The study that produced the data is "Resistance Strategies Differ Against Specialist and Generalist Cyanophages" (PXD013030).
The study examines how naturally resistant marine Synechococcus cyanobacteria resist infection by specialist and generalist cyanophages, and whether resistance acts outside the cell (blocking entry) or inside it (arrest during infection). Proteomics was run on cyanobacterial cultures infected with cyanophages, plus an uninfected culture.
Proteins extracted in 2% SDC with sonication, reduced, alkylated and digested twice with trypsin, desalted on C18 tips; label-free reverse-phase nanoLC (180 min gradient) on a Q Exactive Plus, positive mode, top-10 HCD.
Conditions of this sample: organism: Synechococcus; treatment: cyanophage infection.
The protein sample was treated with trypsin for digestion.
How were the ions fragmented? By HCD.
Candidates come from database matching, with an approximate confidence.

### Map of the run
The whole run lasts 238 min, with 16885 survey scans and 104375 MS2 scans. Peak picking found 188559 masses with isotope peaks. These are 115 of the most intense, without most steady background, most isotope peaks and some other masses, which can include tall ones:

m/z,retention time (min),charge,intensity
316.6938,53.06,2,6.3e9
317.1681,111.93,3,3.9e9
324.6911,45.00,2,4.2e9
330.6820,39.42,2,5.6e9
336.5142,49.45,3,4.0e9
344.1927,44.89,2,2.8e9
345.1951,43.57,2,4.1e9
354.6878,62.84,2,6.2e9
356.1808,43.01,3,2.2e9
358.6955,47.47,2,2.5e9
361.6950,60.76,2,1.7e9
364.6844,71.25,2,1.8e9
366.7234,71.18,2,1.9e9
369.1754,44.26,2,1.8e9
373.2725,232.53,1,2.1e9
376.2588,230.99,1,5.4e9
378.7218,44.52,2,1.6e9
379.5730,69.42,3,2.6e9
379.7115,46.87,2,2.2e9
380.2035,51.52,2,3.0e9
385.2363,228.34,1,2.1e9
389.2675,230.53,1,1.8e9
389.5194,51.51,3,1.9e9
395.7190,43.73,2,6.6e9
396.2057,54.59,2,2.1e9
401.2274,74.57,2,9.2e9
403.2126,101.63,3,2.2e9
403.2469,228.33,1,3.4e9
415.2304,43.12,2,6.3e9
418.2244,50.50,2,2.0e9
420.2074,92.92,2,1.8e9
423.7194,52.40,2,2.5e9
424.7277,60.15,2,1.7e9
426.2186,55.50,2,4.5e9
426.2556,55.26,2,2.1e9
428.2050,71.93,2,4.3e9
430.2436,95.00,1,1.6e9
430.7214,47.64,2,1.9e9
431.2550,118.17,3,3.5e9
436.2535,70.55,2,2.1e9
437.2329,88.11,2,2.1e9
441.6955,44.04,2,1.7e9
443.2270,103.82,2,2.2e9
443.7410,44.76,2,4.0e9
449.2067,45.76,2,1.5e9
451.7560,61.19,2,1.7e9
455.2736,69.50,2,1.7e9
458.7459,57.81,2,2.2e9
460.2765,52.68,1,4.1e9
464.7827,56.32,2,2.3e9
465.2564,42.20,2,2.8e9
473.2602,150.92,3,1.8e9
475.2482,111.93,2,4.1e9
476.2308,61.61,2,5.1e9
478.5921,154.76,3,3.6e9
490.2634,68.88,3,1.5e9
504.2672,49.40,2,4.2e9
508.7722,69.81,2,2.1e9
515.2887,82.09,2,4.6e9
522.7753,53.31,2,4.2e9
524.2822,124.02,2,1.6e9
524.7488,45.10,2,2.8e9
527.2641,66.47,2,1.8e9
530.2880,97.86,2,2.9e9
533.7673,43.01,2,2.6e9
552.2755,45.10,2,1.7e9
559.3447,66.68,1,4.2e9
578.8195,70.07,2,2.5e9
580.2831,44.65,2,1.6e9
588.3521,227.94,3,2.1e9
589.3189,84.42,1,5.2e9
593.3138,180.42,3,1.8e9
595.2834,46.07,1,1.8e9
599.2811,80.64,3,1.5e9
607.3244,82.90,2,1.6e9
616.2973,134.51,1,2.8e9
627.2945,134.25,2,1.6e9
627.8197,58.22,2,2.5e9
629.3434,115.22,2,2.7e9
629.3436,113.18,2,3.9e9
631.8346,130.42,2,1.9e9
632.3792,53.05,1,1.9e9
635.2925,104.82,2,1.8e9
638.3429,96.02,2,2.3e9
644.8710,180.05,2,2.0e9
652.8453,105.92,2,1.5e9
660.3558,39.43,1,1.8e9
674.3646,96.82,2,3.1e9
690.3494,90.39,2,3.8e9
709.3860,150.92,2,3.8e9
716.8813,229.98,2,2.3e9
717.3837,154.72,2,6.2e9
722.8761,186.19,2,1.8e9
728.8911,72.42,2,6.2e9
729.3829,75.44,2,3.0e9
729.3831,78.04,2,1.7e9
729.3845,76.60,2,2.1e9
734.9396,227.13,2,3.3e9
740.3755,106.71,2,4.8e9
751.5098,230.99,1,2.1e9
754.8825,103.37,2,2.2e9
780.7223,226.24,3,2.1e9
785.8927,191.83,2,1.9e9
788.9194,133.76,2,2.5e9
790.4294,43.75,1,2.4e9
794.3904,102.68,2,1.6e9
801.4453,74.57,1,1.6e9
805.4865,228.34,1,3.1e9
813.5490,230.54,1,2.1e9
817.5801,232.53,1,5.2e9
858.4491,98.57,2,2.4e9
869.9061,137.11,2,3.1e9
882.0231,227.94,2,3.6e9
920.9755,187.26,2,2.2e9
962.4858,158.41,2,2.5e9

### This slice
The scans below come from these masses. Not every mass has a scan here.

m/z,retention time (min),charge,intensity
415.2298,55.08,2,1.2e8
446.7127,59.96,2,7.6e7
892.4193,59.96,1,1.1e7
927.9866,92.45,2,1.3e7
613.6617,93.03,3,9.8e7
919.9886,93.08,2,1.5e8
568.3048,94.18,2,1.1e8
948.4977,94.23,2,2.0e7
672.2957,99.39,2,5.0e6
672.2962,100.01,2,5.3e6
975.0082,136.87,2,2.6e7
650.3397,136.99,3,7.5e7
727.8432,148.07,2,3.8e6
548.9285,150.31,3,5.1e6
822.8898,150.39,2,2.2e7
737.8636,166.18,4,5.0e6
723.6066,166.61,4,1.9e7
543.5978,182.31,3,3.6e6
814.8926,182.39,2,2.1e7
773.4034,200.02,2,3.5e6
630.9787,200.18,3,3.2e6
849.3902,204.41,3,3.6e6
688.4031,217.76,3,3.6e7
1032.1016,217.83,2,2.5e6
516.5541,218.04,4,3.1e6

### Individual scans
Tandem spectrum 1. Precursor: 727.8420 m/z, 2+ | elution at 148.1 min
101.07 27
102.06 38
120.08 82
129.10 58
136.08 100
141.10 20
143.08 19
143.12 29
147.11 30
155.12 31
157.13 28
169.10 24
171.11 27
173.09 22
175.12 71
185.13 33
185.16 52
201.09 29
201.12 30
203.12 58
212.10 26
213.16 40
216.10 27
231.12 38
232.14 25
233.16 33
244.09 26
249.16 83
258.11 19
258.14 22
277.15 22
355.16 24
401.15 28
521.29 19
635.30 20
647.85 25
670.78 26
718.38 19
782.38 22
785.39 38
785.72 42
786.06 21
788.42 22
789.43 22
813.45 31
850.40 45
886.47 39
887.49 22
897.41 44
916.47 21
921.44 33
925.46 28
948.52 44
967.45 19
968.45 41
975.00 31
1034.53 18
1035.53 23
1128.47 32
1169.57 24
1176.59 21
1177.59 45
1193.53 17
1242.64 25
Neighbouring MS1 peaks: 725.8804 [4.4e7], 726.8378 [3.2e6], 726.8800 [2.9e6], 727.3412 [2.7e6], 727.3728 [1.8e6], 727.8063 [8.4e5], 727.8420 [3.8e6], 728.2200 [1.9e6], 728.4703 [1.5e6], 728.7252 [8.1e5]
Candidates:
* EAAM(ox)LAGLDFADGR with an M+2 precursor (prob. 0.70)
Fragment annotation:
y1	175.12
y2	232.14
y8	850.40
y9	921.44
y10	1034.53
b2	201.09
b4-CH4SO	355.16
b4-H2O	401.15
a1	102.06
a2	173.09
immonium F	120.08
y10 iso1	1035.53

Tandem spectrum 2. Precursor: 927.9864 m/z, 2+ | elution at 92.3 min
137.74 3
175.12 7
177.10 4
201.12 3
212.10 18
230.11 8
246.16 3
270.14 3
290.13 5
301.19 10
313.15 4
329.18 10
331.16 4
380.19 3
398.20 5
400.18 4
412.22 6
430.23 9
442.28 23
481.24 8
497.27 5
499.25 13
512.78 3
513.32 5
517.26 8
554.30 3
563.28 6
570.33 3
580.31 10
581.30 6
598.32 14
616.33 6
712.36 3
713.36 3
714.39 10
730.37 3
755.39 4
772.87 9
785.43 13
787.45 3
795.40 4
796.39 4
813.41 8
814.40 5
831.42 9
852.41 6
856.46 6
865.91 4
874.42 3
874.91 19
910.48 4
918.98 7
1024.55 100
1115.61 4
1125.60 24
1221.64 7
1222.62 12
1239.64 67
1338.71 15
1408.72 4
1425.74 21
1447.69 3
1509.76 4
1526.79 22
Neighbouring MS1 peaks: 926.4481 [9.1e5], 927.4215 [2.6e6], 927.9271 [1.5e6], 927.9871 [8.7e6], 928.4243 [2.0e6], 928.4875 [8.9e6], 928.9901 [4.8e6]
Candidates: not identified

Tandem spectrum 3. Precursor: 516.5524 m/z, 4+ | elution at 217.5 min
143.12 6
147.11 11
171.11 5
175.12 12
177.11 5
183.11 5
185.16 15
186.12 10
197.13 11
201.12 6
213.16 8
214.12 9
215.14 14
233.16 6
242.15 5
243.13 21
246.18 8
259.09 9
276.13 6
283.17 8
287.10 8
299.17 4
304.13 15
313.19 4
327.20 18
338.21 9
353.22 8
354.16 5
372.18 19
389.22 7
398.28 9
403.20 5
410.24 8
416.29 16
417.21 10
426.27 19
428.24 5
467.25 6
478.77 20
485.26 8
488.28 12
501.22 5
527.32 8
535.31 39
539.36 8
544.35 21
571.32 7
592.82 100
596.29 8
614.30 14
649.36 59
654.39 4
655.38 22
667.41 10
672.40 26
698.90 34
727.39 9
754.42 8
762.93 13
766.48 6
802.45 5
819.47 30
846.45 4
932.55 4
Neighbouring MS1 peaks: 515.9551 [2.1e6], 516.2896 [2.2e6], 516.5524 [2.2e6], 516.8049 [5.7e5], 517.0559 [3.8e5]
Candidates:
* LVNVLQVLDLTQRPAVER (prob. 0.99)
Fragment annotation:
y1	175.12
y5	571.32
y7++	428.24
y8++	478.77
y9++	535.31
y10++	592.82
y11++	649.36
y12++	698.90
y13++	762.93
y14++	819.47
y17++++	488.28
b2	213.16
b3	327.20
b4	426.27
b5	539.36
b6	667.41
b7	766.48
y13-NH3++	754.42
a2	185.16
a4	398.28
internal AV-CO	143.12
internal AV	171.11
internal VN-CO	186.12
internal LT-H2O	197.13
internal VN	214.12
internal LT	215.14
internal LQ	242.15
internal VNV	313.19

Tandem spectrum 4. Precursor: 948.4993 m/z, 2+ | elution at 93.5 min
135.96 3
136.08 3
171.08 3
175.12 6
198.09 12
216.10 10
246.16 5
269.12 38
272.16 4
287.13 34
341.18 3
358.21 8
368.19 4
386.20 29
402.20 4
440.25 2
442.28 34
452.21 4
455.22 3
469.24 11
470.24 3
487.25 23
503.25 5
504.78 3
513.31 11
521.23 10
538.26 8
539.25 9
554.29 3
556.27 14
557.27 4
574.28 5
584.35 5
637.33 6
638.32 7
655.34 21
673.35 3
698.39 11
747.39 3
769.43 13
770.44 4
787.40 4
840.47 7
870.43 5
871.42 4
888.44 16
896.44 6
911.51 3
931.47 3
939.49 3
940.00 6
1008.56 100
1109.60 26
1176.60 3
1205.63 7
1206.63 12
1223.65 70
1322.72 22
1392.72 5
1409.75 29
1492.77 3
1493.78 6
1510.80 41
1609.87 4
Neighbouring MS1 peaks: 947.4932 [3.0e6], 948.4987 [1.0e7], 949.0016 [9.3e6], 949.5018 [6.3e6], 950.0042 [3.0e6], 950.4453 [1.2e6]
Candidates:
* (cam)-GTAVTSVNTPAAANAAPVAR (prob. 0.60)
Fragment annotation:
y1	175.12
y2	246.16
y4	442.28
y5	513.31
y6	584.35
y7	698.39
y8	769.43
y9	840.47
y10	911.51
y11	1008.56
y11++	504.78
y12	1109.60
y13	1223.65
y14	1322.72
y15	1409.75
y16	1510.80
y17	1609.87
b2	216.10
b3	287.13
b4	386.20
b5	487.25
b6	574.28
b7	673.35
b8	787.40
b9	888.44
y13-H2O	1205.63
y13-NH3	1206.63
y15-NH3	1392.72
y16-NH3++	747.39
b2-H2O	198.09
b3-H2O	269.12
b4-H2O	368.19
b5-H2O	469.24
b6-H2O	556.27
b7-H2O	655.34
b9-H2O	870.43
b9-NH3	871.42
a4	358.21
prec-H2O++	939.49
internal TAV	272.16
internal TPAA	341.18
internal TSVN	402.20

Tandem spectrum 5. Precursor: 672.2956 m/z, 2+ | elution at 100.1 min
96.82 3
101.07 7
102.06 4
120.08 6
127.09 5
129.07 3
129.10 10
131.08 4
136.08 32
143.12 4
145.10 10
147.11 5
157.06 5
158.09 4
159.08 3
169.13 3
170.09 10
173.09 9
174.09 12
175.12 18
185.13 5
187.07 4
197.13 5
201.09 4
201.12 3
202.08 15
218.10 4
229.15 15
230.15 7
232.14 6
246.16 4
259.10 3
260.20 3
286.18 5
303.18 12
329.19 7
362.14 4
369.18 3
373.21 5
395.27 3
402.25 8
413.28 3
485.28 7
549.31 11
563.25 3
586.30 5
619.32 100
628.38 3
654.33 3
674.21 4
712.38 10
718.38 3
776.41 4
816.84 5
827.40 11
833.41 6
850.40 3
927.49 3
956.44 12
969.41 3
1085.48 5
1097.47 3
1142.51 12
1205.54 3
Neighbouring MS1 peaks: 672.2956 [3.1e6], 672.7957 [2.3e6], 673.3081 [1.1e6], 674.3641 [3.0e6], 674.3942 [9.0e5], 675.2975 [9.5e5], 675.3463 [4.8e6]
Candidates:
* NSGEEDYFVAGR (prob. 0.99)
Fragment annotation:
y1	175.12
y2	232.14
y3	303.18
y4	402.25
y5	549.31
y6	712.38
y7	827.40
y8	956.44
y9	1085.48
y10	1142.51
b2	202.08
b3	259.10
y1-NH3	158.09
a2	174.09
immonium E	102.06
immonium F	120.08
immonium Y	136.08

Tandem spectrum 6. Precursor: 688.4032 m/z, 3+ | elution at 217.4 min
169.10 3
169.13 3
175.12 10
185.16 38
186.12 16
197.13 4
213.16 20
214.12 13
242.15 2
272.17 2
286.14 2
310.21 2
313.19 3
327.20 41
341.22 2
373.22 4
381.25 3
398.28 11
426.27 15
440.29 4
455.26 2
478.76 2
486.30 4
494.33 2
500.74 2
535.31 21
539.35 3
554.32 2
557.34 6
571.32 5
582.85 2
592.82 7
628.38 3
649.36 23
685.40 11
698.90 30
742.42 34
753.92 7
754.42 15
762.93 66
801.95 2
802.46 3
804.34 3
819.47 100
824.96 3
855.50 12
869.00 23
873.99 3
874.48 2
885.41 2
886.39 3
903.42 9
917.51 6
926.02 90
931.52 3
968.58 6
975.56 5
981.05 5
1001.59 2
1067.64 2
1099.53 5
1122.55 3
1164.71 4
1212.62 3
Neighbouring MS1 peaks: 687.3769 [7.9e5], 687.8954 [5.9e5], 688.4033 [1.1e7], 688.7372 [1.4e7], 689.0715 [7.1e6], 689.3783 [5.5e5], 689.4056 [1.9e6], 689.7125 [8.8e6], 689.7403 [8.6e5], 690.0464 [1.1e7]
The same neutral mass as scan 3, at another charge and at about the same time. Shared peaks include that scan's y5, y8++, y9++, y10++, y11++, y12++, y13++ and y14++.
Candidates:
* LVNVLQVLDLTQRPAVER (prob. 0.99)
Fragment annotation:
y1	175.12
y5	571.32
y8++	478.76
y9++	535.31
y10++	592.82
y11++	649.36
y12++	698.90
y13++	762.93
y14++	819.47
y15++	869.00
y16++	926.02
y17++	975.56
b2	213.16
b3	327.20
b4	426.27
b5	539.35
y13-H2O++	753.92
y13-NH3++	754.42
y16-NH3++	917.51
a2	185.16
a4	398.28
internal PA	169.10
internal VN-CO	186.12
internal VN	214.12
internal LQ	242.15
internal VNV	313.19
internal VLQ	341.22
internal VLQV	440.29
internal NVLQ	455.26

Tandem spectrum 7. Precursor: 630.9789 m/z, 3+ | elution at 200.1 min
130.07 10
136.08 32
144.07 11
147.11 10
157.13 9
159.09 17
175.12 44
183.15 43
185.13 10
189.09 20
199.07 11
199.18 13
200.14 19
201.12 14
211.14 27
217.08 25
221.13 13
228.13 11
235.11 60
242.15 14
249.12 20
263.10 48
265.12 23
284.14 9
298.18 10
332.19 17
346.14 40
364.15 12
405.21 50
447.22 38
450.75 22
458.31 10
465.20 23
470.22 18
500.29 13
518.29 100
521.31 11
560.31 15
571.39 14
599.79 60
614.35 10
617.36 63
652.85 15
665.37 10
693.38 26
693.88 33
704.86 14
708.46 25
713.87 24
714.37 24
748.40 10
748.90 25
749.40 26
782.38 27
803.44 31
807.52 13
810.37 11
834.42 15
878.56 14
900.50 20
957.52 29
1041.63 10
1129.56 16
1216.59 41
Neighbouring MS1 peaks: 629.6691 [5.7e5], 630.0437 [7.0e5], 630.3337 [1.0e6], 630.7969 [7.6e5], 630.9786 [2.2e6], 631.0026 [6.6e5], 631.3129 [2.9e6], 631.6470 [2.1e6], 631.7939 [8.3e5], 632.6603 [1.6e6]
Candidates:
* DTFTPLSGDGPWVLTER (prob. 0.99)
Fragment annotation:
y1	175.12
y3	405.21
y4	518.29
y5	617.36
y6	803.44
y7	900.50
y7++	450.75
y8	957.52
y10	1129.56
y11	1216.59
y13++	713.87
b2	217.08
b3	364.15
b4	465.20
y4-H2O	500.29
y11-H2O++	599.79
y13-H2O++	704.86
b2-H2O	199.07
b3-H2O	346.14
a2	189.09
internal PL-CO	183.15
internal LS	201.12
internal PL	211.14
internal TF-CO	221.13
internal TF	249.12
internal PW	284.14
internal PLS	298.18
internal TFTP	447.22
immonium W	159.09
y13++ iso1	714.37

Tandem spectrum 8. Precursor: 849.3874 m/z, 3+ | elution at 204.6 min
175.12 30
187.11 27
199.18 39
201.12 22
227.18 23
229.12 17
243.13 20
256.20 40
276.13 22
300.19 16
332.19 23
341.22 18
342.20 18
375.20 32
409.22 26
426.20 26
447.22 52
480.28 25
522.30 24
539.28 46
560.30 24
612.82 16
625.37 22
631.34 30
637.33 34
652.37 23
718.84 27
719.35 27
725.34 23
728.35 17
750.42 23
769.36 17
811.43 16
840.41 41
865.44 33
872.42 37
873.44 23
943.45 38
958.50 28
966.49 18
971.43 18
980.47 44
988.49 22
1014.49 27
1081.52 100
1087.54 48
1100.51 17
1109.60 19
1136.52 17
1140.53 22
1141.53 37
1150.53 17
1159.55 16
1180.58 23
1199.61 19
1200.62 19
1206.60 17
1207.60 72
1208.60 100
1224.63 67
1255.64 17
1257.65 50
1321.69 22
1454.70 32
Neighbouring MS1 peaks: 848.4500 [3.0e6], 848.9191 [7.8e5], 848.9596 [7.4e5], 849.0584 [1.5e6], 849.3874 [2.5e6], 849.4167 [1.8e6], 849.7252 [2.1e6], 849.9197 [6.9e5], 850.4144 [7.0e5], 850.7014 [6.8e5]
Candidates:
* SVLEESGGFN(deam)EDTVTDDLDLSFR (prob. 0.50)
* SVLEESGGFNEDTVTDDLDLSFR with an M+1 precursor (prob. 0.35)
Fragment annotation (first sequence):
y1	175.12
y3	409.22
y4	522.30
y5	637.33
y6	750.42
y7	865.44
y8	980.47
y9	1081.52
y10	1180.58
b2	187.11
b3	300.19

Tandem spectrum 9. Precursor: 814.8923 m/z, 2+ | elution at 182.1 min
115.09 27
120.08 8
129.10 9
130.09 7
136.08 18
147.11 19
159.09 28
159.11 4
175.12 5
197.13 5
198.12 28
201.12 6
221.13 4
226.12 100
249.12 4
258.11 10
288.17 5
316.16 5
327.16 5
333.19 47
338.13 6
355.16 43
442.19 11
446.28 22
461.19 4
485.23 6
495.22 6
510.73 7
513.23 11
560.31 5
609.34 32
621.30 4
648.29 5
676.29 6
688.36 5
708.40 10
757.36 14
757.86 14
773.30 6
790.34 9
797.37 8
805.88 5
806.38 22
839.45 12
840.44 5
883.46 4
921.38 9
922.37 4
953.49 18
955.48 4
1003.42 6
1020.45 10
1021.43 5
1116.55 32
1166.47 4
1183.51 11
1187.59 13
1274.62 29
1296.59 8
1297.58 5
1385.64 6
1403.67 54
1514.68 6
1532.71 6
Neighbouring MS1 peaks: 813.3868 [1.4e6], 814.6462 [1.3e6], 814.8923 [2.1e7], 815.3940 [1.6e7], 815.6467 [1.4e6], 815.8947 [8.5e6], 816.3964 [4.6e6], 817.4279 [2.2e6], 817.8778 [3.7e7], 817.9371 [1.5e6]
Candidates:
* PQESAYNMVYLWK (prob. 0.99)
Fragment annotation:
y1	147.11
y2	333.19
y3	446.28
y4	609.34
y5	708.40
y6	839.45
y7	953.49
y8	1116.55
y9	1187.59
y10	1274.62
y11	1403.67
b2	226.12
b3	355.16
b4	442.19
b5	513.23
b6	676.29
b7	790.34
b8	921.38
b9	1020.45
b10	1183.51
b11	1296.59
y1-H2O	129.10
y1-NH3	130.09
y2-NH3	316.16
y11-H2O	1385.64
y12-H2O++	757.36
b3-NH3	338.13
b5-H2O	495.22
b7-NH3	773.30
b9-NH3	1003.42
b10-NH3	1166.47
a2	198.12
a3	327.16
prec-H2O++	805.88
prec-NH3++	806.38
internal QE	258.11
immonium Y	136.08
immonium W	159.09
y12-H2O++ iso1	757.86

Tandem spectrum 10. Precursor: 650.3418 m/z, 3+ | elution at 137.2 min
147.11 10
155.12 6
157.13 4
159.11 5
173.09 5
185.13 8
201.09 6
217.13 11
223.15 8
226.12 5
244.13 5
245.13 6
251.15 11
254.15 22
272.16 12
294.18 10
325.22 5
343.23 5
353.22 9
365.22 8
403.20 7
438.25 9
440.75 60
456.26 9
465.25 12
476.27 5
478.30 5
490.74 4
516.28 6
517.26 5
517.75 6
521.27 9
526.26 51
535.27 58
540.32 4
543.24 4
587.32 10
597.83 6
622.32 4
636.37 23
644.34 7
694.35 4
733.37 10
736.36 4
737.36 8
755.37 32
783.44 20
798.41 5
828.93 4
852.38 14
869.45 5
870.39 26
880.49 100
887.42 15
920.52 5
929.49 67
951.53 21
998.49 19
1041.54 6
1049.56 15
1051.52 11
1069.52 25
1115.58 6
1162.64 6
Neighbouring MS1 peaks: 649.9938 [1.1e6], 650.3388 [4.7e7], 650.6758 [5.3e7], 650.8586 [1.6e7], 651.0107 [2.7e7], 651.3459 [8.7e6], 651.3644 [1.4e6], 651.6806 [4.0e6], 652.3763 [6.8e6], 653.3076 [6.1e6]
Candidates:
* EAVRPSDDKAPFSALAFK (prob. 0.99)
Fragment annotation:
y1	147.11
y2	294.18
y3	365.22
y4	478.30
y6	636.37
y7	783.44
y8	880.49
y8++	440.75
y9	951.53
y9++	476.27
y10++	540.32
y11++	597.83
b2	201.09
b4	456.26
b7	755.37
b8	870.39
b9	998.49
b10	1069.52
b10++	535.27
b14++	736.36
b4-H2O	438.25
b6-H2O	622.32
b7-H2O	737.36
b8-H2O	852.38
b9-H2O++	490.74
b10-H2O	1051.52
b10-H2O++	526.26
a2	173.09
a3	272.16
a10	1041.54
prec-H2O+++	644.34
internal AL-CO	157.13
internal AL	185.13
internal PF-CO	217.13
internal DK	244.13
internal PF	245.13
internal APFS	403.20
internal PFSAL	516.28
internal PSDDK	543.24
internal PFSALA	587.32

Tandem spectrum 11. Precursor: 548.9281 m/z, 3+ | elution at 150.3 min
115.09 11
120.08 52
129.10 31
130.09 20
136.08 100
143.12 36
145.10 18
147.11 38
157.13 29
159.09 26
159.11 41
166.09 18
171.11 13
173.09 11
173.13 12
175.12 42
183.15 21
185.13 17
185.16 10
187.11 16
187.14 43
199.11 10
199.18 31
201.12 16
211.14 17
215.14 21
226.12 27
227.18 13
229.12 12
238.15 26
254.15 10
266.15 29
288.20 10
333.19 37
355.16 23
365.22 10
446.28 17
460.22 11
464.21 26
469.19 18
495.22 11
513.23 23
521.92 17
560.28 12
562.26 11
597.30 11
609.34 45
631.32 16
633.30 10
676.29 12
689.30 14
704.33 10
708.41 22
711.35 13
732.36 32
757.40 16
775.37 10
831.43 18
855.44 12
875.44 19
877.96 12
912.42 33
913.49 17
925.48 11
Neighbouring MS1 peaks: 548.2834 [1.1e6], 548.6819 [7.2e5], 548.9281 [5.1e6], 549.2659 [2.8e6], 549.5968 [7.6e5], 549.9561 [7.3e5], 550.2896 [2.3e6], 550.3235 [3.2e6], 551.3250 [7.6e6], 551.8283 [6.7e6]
Against scan 9, this peptide measures about 15.99 Da heavier. The peaks in common include that scan's b3, b5, b6, y1, y2, y3, y4 and y5. Shifted by that mass: that scan's y6 to 855.44.
Candidates:
* PQESAYNM(ox)VYLWK (prob. 0.99)
Fragment annotation:
y1	147.11
y2	333.19
y3	446.28
y4	609.34
y5	708.41
y6	855.44
b2	226.12
b3	355.16
b5	513.23
b6	676.29
y1-H2O	129.10
y1-NH3	130.09
b5-H2O	495.22
immonium Y	136.08
immonium W	159.09

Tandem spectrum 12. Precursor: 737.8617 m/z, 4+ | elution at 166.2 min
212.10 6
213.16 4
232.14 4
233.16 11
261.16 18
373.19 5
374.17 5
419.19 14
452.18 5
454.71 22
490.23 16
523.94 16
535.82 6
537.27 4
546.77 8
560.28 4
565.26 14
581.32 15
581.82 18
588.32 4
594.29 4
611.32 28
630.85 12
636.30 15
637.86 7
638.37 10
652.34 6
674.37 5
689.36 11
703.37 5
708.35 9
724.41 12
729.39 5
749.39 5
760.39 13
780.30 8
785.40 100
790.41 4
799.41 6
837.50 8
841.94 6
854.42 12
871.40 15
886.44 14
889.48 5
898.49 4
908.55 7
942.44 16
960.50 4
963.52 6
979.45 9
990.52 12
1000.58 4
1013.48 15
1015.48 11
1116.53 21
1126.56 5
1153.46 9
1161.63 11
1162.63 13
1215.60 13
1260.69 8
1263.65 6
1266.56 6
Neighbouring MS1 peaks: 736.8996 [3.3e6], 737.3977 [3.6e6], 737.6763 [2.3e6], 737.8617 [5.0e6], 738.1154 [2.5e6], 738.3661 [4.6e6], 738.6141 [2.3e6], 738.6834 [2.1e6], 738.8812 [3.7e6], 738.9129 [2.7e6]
Candidates:
* FSEESEAPFELIPGDDDARK(cam)EQIIR (prob. 0.25)
* FSEESEAPFELIPGDDDARKE(cam)QIIR (prob. 0.10)
Fragment annotation (first sequence):
y8++	535.82
y13++	785.40
y13+++	523.94
y14++	841.94
y15++	898.49
y20+++	790.41
b7	780.30
b10	1153.46
b11	1266.56
y15-H2O++	889.48
internal PFE	374.17

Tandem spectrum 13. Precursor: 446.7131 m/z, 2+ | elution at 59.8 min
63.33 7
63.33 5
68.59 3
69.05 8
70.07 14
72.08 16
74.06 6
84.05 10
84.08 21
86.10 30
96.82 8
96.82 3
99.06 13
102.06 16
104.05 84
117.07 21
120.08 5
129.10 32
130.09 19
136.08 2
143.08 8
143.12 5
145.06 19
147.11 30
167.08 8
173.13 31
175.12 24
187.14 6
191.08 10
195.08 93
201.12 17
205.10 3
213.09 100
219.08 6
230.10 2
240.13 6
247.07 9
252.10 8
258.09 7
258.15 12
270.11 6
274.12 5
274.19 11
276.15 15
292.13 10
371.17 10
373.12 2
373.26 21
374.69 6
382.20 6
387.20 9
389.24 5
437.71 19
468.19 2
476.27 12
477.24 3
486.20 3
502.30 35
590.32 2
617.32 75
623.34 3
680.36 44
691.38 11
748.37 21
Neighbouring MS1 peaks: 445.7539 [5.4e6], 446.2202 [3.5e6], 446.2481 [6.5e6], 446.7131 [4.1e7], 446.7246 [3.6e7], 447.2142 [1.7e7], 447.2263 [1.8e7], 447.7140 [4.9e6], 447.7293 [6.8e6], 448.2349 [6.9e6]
Candidates:
* GSMDEVVR (prob. 0.99)
Fragment annotation:
y1	175.12
y2	274.19
y3	373.26
y4	502.30
y5	617.32
y6	748.37
y6++	374.69
b2	145.06
b3-H2O	258.09
b4-H2O	373.12
a2	117.07
immonium V	72.08
immonium E-H2O	84.05
immonium E	102.06
immonium M	104.05

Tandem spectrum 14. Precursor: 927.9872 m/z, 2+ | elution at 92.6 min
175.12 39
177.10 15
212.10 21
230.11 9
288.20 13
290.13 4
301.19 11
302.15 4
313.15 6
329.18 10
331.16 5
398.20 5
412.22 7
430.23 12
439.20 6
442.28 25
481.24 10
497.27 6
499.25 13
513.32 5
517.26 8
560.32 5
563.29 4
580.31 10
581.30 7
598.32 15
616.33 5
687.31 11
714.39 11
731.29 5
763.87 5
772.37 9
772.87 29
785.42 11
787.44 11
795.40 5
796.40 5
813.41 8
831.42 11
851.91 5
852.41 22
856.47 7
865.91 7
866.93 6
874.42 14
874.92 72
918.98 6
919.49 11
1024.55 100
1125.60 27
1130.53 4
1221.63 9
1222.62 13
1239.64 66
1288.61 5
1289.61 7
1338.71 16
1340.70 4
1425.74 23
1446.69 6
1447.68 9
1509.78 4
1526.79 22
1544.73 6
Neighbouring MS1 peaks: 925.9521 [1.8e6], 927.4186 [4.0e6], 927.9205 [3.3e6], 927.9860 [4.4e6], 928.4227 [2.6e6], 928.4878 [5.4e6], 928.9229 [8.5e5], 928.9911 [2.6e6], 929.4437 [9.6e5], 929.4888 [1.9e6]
Candidates: unknown

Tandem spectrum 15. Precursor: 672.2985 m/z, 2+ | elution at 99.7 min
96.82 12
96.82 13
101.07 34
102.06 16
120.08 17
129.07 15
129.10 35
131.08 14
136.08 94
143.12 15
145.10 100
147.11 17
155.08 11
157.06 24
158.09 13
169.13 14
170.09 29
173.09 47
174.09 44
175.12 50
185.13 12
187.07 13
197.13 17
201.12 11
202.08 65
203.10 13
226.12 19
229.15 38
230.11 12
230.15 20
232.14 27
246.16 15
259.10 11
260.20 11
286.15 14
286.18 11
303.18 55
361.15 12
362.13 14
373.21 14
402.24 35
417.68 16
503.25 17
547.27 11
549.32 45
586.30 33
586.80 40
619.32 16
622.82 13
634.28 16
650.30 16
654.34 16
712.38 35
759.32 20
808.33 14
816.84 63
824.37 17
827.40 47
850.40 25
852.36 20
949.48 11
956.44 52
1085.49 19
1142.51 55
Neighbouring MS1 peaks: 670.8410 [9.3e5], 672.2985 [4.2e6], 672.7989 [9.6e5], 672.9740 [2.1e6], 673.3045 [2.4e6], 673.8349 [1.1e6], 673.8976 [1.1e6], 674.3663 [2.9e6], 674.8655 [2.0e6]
The same precursor as scan 5 and at about the same time. Shared peaks include scan 5's y3, y4, y5, y6, y7, y8, y9 and y10.
Candidates:
* NSGEEDYFVAGR (prob. 0.99)
Fragment annotation:
y1	175.12
y2	232.14
y3	303.18
y4	402.24
y5	549.32
y6	712.38
y7	827.40
y8	956.44
y9	1085.49
y10	1142.51
b2	202.08
b3	259.10
y1-NH3	158.09
y3-NH3	286.15
a2	174.09
internal AG-CO	101.07
internal AG	129.07
internal GE	187.07
immonium E	102.06
immonium F	120.08
immonium Y	136.08

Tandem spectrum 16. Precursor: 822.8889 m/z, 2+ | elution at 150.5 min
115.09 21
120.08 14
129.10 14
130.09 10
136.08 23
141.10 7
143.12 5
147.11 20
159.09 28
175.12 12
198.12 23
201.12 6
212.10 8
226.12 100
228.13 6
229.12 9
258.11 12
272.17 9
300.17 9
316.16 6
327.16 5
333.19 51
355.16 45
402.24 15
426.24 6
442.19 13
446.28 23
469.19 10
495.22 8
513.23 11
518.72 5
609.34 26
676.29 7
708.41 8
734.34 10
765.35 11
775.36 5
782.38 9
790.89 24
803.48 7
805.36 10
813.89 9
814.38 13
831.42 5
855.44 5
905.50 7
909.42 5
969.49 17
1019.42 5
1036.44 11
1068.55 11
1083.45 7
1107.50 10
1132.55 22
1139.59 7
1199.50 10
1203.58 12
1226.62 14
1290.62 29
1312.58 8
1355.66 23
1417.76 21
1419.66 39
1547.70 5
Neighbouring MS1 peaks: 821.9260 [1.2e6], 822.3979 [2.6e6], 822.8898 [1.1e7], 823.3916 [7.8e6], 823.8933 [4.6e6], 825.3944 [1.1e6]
Same neutral mass as scan 11, at another charge and at about the same time. The peaks in common include scan 11's b5, b6, y1, y2, y3, y4, y5 and y6.
Candidates:
* PQESAYNM(ox)VYLWK (prob. 0.99)
Fragment annotation:
y1	147.11
y2	333.19
y3	446.28
y4	609.34
y5	708.41
y6	855.44
y7	969.49
y8	1132.55
y9	1203.58
y10	1290.62
y11	1419.66
y12	1547.70
b2	226.12
b3	355.16
b4	442.19
b5	513.23
b6	676.29
b9	1036.44
b10	1199.50
b11	1312.58
y1-H2O	129.10
y1-NH3	130.09
y2-NH3	316.16
y8-CH4SO	1068.55
y9-CH4SO	1139.59
y10-CH4SO	1226.62
y11-CH4SO	1355.66
y12-H2O++	765.35
b5-H2O	495.22
b9-NH3	1019.42
a2	198.12
a3	327.16
prec-CH4SO++	790.89
prec-H2O++	813.89
prec-NH3++	814.38
internal QE	258.11
internal LW-CO	272.17
internal LW	300.17
immonium Y	136.08
immonium W	159.09

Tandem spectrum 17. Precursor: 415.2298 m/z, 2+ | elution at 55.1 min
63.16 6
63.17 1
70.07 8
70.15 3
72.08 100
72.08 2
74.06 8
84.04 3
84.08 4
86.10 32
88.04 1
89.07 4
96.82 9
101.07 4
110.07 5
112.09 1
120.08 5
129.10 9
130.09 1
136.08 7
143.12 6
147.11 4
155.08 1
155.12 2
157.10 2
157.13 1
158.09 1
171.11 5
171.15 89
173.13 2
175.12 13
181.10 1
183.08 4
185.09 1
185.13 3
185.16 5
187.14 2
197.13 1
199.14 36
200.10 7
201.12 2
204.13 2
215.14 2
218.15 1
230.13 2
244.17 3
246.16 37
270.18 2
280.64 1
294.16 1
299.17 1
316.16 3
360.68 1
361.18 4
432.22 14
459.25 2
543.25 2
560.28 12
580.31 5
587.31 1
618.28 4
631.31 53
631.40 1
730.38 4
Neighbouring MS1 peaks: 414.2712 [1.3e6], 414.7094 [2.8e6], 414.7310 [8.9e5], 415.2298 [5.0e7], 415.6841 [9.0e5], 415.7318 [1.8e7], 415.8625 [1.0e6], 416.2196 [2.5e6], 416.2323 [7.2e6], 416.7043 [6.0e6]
Candidates:
* VVAQADAR (prob. 0.99)
Fragment annotation:
y1	175.12
y2	246.16
y3	361.18
y4	432.22
y5	560.28
y5++	280.64
y6	631.31
y6++	316.16
y7	730.38
b2	199.14
b3	270.18
y1-NH3	158.09
y5-NH3	543.25
a2	171.15
internal VA-CO	143.12
internal VA	171.11
internal AQ	200.10
internal VAQ	299.17
immonium V	72.08
immonium Q-NH3	84.04
immonium D	88.04
immonium Q	101.07
immonium R-NH3	112.09

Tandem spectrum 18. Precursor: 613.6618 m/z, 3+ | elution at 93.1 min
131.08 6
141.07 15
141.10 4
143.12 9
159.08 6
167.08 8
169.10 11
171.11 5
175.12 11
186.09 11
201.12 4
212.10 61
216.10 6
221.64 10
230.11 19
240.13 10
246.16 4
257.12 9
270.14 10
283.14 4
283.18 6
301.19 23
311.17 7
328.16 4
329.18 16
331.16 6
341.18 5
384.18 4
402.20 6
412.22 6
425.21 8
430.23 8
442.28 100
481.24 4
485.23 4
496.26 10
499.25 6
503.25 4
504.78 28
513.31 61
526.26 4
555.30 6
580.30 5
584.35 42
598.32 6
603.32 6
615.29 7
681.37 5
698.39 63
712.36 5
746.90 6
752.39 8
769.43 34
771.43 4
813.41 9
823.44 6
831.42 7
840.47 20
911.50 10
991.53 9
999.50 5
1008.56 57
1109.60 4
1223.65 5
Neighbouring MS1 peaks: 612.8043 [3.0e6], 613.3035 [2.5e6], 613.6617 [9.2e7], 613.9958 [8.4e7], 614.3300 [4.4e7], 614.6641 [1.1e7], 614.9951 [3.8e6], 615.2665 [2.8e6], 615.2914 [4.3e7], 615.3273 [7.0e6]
Candidates:
* GTAVTSVNTPAAANAAPVAR (prob. 0.99)
Fragment annotation:
y1	175.12
y2	246.16
y4	442.28
y4++	221.64
y5	513.31
y6	584.35
y7	698.39
y8	769.43
y9	840.47
y10	911.50
y11	1008.56
y11++	504.78
y12	1109.60
y12++	555.30
y13	1223.65
b2	159.08
b3	230.11
b4	329.18
b5	430.23
b9	831.42
y7-NH3	681.37
y7-NH3++	341.18
y9-NH3	823.44
y11-NH3	991.53
y13-H2O++	603.32
y16-H2O++	746.90
b2-H2O	141.07
b3-H2O	212.10
b4-H2O	311.17
b5-H2O	412.22
b6-H2O	499.25
b7-H2O	598.32
b8-H2O	712.36
b9-H2O	813.41
a2	131.08
a4	301.19
internal PA-CO	141.10
internal AV-CO	143.12
internal PA	169.10
internal AV	171.11
internal AN	186.09
internal VT	201.12
internal NT	216.10
internal PAA	240.13
internal AAN	257.12
internal TPA	270.14
internal AAAN	328.16
internal TSVN	402.20
internal PAAAN	425.21

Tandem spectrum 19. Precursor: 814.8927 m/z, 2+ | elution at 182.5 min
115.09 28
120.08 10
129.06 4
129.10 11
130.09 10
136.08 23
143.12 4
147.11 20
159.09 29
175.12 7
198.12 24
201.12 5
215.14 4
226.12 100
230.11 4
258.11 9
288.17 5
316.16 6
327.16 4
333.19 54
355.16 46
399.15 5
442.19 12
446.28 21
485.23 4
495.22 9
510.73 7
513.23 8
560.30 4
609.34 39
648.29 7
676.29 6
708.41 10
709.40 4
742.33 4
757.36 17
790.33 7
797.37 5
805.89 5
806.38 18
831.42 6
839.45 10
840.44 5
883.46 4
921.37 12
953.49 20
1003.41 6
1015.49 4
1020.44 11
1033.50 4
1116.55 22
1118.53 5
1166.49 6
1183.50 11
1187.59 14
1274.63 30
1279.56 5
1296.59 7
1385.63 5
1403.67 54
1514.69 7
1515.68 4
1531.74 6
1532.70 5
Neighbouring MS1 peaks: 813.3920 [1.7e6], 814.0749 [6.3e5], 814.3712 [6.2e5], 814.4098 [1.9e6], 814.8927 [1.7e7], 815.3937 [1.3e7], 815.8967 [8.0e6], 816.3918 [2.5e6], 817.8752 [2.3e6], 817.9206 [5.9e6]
The same precursor as scan 9 and at about the same time. Recurring here: that scan's y4, y5, y6, y7, y8, y9, y10 and y11.
Candidates:
* PQESAYNMVYLWK (prob. 0.99)
Fragment annotation:
y1	147.11
y2	333.19
y3	446.28
y4	609.34
y5	708.41
y6	839.45
y7	953.49
y8	1116.55
y9	1187.59
y10	1274.63
y11	1403.67
y12	1531.74
b2	226.12
b3	355.16
b4	442.19
b5	513.23
b6	676.29
b7	790.33
b8	921.37
b9	1020.44
b10	1183.50
b11	1296.59
y1-H2O	129.10
y1-NH3	130.09
y2-NH3	316.16
y12-NH3	1514.69
y12-H2O++	757.36
b5-H2O	495.22
b9-NH3	1003.41
b10-NH3	1166.49
b11-NH3	1279.56
a2	198.12
a3	327.16
prec-H2O++	805.89
prec-NH3++	806.38
internal QE-CO	230.11
internal QE	258.11
immonium Y	136.08
immonium W	159.09

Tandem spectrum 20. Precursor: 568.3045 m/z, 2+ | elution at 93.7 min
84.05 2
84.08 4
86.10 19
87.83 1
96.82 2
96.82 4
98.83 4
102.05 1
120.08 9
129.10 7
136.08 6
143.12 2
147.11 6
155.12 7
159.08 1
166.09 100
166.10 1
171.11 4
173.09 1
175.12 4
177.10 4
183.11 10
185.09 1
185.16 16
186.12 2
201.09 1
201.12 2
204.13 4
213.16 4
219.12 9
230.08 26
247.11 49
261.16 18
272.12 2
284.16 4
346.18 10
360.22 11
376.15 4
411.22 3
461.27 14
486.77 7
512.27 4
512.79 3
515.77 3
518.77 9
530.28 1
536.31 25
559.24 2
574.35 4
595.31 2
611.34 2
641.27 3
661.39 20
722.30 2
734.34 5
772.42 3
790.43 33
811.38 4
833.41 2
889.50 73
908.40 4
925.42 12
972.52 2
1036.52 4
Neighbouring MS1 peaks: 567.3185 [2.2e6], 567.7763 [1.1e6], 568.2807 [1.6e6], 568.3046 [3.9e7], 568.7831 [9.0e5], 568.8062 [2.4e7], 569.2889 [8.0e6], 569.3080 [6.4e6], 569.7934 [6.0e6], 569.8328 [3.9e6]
Candidates:
* VM(ox)VESITVGGK (prob. 0.99)
Fragment annotation:
y1	147.11
y2	204.13
y3	261.16
y4	360.22
y5	461.27
y6	574.35
y7	661.39
y8	790.43
y9	889.50
y10++	518.77
b2	247.11
b3	346.18
y1-H2O	129.10
y2-H2O	186.12
y8-H2O	772.42
y10-CH4SO++	486.77
b2-CH4SO	183.11
b4-CH4SO	411.22
b6-CH4SO	611.34
a2	219.12
prec-CH4SO++	536.31
internal SI	201.12
internal M(ox)VE	376.15
immonium E-H2O	84.05
immonium K-NH3	84.08
immonium L/I	86.10
immonium E	102.05

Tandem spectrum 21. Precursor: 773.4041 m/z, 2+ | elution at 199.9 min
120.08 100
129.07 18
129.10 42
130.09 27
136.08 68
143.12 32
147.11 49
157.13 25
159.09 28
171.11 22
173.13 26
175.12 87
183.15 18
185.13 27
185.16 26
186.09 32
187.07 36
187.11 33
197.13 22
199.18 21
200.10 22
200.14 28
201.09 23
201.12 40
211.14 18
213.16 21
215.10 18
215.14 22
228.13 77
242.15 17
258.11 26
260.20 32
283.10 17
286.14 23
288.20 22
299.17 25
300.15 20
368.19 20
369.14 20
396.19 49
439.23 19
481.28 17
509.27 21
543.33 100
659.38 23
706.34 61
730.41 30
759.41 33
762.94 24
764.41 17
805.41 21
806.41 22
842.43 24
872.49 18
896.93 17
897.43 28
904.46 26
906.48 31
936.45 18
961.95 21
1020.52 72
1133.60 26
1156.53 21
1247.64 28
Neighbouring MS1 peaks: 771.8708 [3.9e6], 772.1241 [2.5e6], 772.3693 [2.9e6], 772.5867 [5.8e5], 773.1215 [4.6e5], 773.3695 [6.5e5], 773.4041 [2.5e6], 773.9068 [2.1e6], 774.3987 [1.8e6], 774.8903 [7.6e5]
Candidates:
* GGLANLNFTDPWIK (prob. 0.99)
Fragment annotation:
y1	147.11
y2	260.20
y4	543.33
y6	759.41
y7	906.48
y8	1020.52
y9	1133.60
y10	1247.64
b3	228.13
b4	299.17
y1-H2O	129.10
y1-NH3	130.09
b5-NH3	396.19
b6-NH3	509.27
a3	200.14
prec-H2O++	764.41
internal GLA	242.15
immonium F	120.08
immonium W	159.09

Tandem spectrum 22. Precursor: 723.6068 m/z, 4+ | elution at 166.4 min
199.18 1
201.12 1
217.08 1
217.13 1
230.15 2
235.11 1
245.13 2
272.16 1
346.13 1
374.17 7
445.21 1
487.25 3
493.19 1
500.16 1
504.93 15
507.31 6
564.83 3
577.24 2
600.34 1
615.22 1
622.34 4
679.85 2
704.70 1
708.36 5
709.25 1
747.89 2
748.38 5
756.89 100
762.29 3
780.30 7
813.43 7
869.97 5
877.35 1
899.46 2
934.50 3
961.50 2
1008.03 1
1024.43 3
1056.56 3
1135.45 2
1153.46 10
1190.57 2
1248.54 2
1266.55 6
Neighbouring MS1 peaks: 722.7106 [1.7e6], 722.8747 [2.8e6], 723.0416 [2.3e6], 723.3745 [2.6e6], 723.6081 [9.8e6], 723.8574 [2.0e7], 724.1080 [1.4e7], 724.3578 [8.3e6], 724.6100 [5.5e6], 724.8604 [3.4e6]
Candidates:
* FSEESEAPFELIPGDDDARKEQIIR (prob. 0.99)
Fragment annotation:
y8++	507.31
y9++	564.83
y10++	622.34
y11++	679.85
y12++	708.36
y13++	756.89
y13+++	504.93
y14++	813.43
y15++	869.97
y16++	934.50
y17++	1008.03
y18++	1056.56
y18+++	704.70
b2	235.11
b4	493.19
b7	780.30
b9	1024.43
b10	1153.46
b11	1266.55
y13-H2O++	747.89
y13-NH3++	748.38
b7-H2O	762.29
b10-H2O	1135.45
b11-H2O	1248.54
internal PF-CO	217.13
internal PF	245.13
internal PFE	374.17
internal EAPF	445.21
internal PFEL	487.25
internal PGDDD	500.16
internal PFELI	600.34

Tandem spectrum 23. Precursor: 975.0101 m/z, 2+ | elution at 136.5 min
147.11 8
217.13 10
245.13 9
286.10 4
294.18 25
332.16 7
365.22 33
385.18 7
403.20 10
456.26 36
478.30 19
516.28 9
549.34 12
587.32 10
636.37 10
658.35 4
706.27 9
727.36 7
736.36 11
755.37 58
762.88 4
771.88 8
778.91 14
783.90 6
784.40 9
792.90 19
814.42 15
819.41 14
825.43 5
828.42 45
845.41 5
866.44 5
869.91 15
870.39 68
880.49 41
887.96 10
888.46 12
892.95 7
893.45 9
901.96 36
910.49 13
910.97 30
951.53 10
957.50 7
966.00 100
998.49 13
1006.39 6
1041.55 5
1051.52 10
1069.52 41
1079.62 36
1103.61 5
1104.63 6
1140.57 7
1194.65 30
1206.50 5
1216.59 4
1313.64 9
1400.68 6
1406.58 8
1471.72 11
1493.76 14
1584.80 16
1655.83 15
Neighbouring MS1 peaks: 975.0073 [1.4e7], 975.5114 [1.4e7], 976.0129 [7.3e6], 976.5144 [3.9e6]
Same neutral mass as scan 10, at another charge. The peaks in common include scan 10's b14++, y1, y2, y3, y4, y6, y8 and y9.
Candidates:
* EAVRPSDDKAPFSALAFK (prob. 0.99)
Fragment annotation:
y1	147.11
y2	294.18
y3	365.22
y4	478.30
y5	549.34
y6	636.37
y8	880.49
y9	951.53
y10	1079.62
y11	1194.65
y14	1493.76
y15++	825.43
y17++	910.49
b4	456.26
b7	755.37
b8	870.39
b9	998.49
b10	1069.52
b12	1313.64
b13	1400.68
b14	1471.72
b14++	736.36
b15	1584.80
b15++	792.90
b16	1655.83
b16++	828.42
b17++	901.96
b10-H2O	1051.52
b14-H2O++	727.36
b15-H2O++	783.90
b16-H2O++	819.41
b17-H2O++	892.95
prec-H2O++	966.00
internal PF-CO	217.13
internal PF	245.13
internal PFS	332.16
internal APFS	403.20
internal PFSAL	516.28
internal PFSALA	587.32
b15-H2O++ iso1	784.40
b17-H2O++ iso1	893.45

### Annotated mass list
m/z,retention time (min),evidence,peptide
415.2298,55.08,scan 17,VVAQADAR
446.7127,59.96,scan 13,GSMDEVVR
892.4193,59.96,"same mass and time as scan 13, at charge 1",GSMDEVVR
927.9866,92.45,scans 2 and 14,no label
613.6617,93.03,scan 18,GTAVTSVNTPAAANAAPVAR
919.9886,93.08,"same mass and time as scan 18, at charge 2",GTAVTSVNTPAAANAAPVAR
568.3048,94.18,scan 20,VM(ox)VESITVGGK
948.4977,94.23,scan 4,(cam)-GTAVTSVNTPAAANAAPVAR (uncertain)
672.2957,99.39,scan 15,NSGEEDYFVAGR
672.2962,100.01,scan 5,NSGEEDYFVAGR
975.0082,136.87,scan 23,EAVRPSDDKAPFSALAFK
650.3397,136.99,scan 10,EAVRPSDDKAPFSALAFK
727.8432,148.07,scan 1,EAAM(ox)LAGLDFADGR with an M+2 precursor (uncertain)
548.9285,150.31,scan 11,PQESAYNM(ox)VYLWK
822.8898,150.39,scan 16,PQESAYNM(ox)VYLWK
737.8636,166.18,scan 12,FSEESEAPFELIPGDDDARK(cam)EQIIR (only a guess)
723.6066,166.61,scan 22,FSEESEAPFELIPGDDDARKEQIIR
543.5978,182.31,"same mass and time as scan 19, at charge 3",PQESAYNMVYLWK
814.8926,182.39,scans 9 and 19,PQESAYNMVYLWK
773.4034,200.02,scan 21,GGLANLNFTDPWIK
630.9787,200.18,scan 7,DTFTPLSGDGPWVLTER
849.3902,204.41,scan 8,SVLEESGGFN(deam)EDTVTDDLDLSFR (uncertain)
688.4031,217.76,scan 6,LVNVLQVLDLTQRPAVER
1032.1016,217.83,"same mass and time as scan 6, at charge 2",LVNVLQVLDLTQRPAVER
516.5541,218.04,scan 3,LVNVLQVLDLTQRPAVER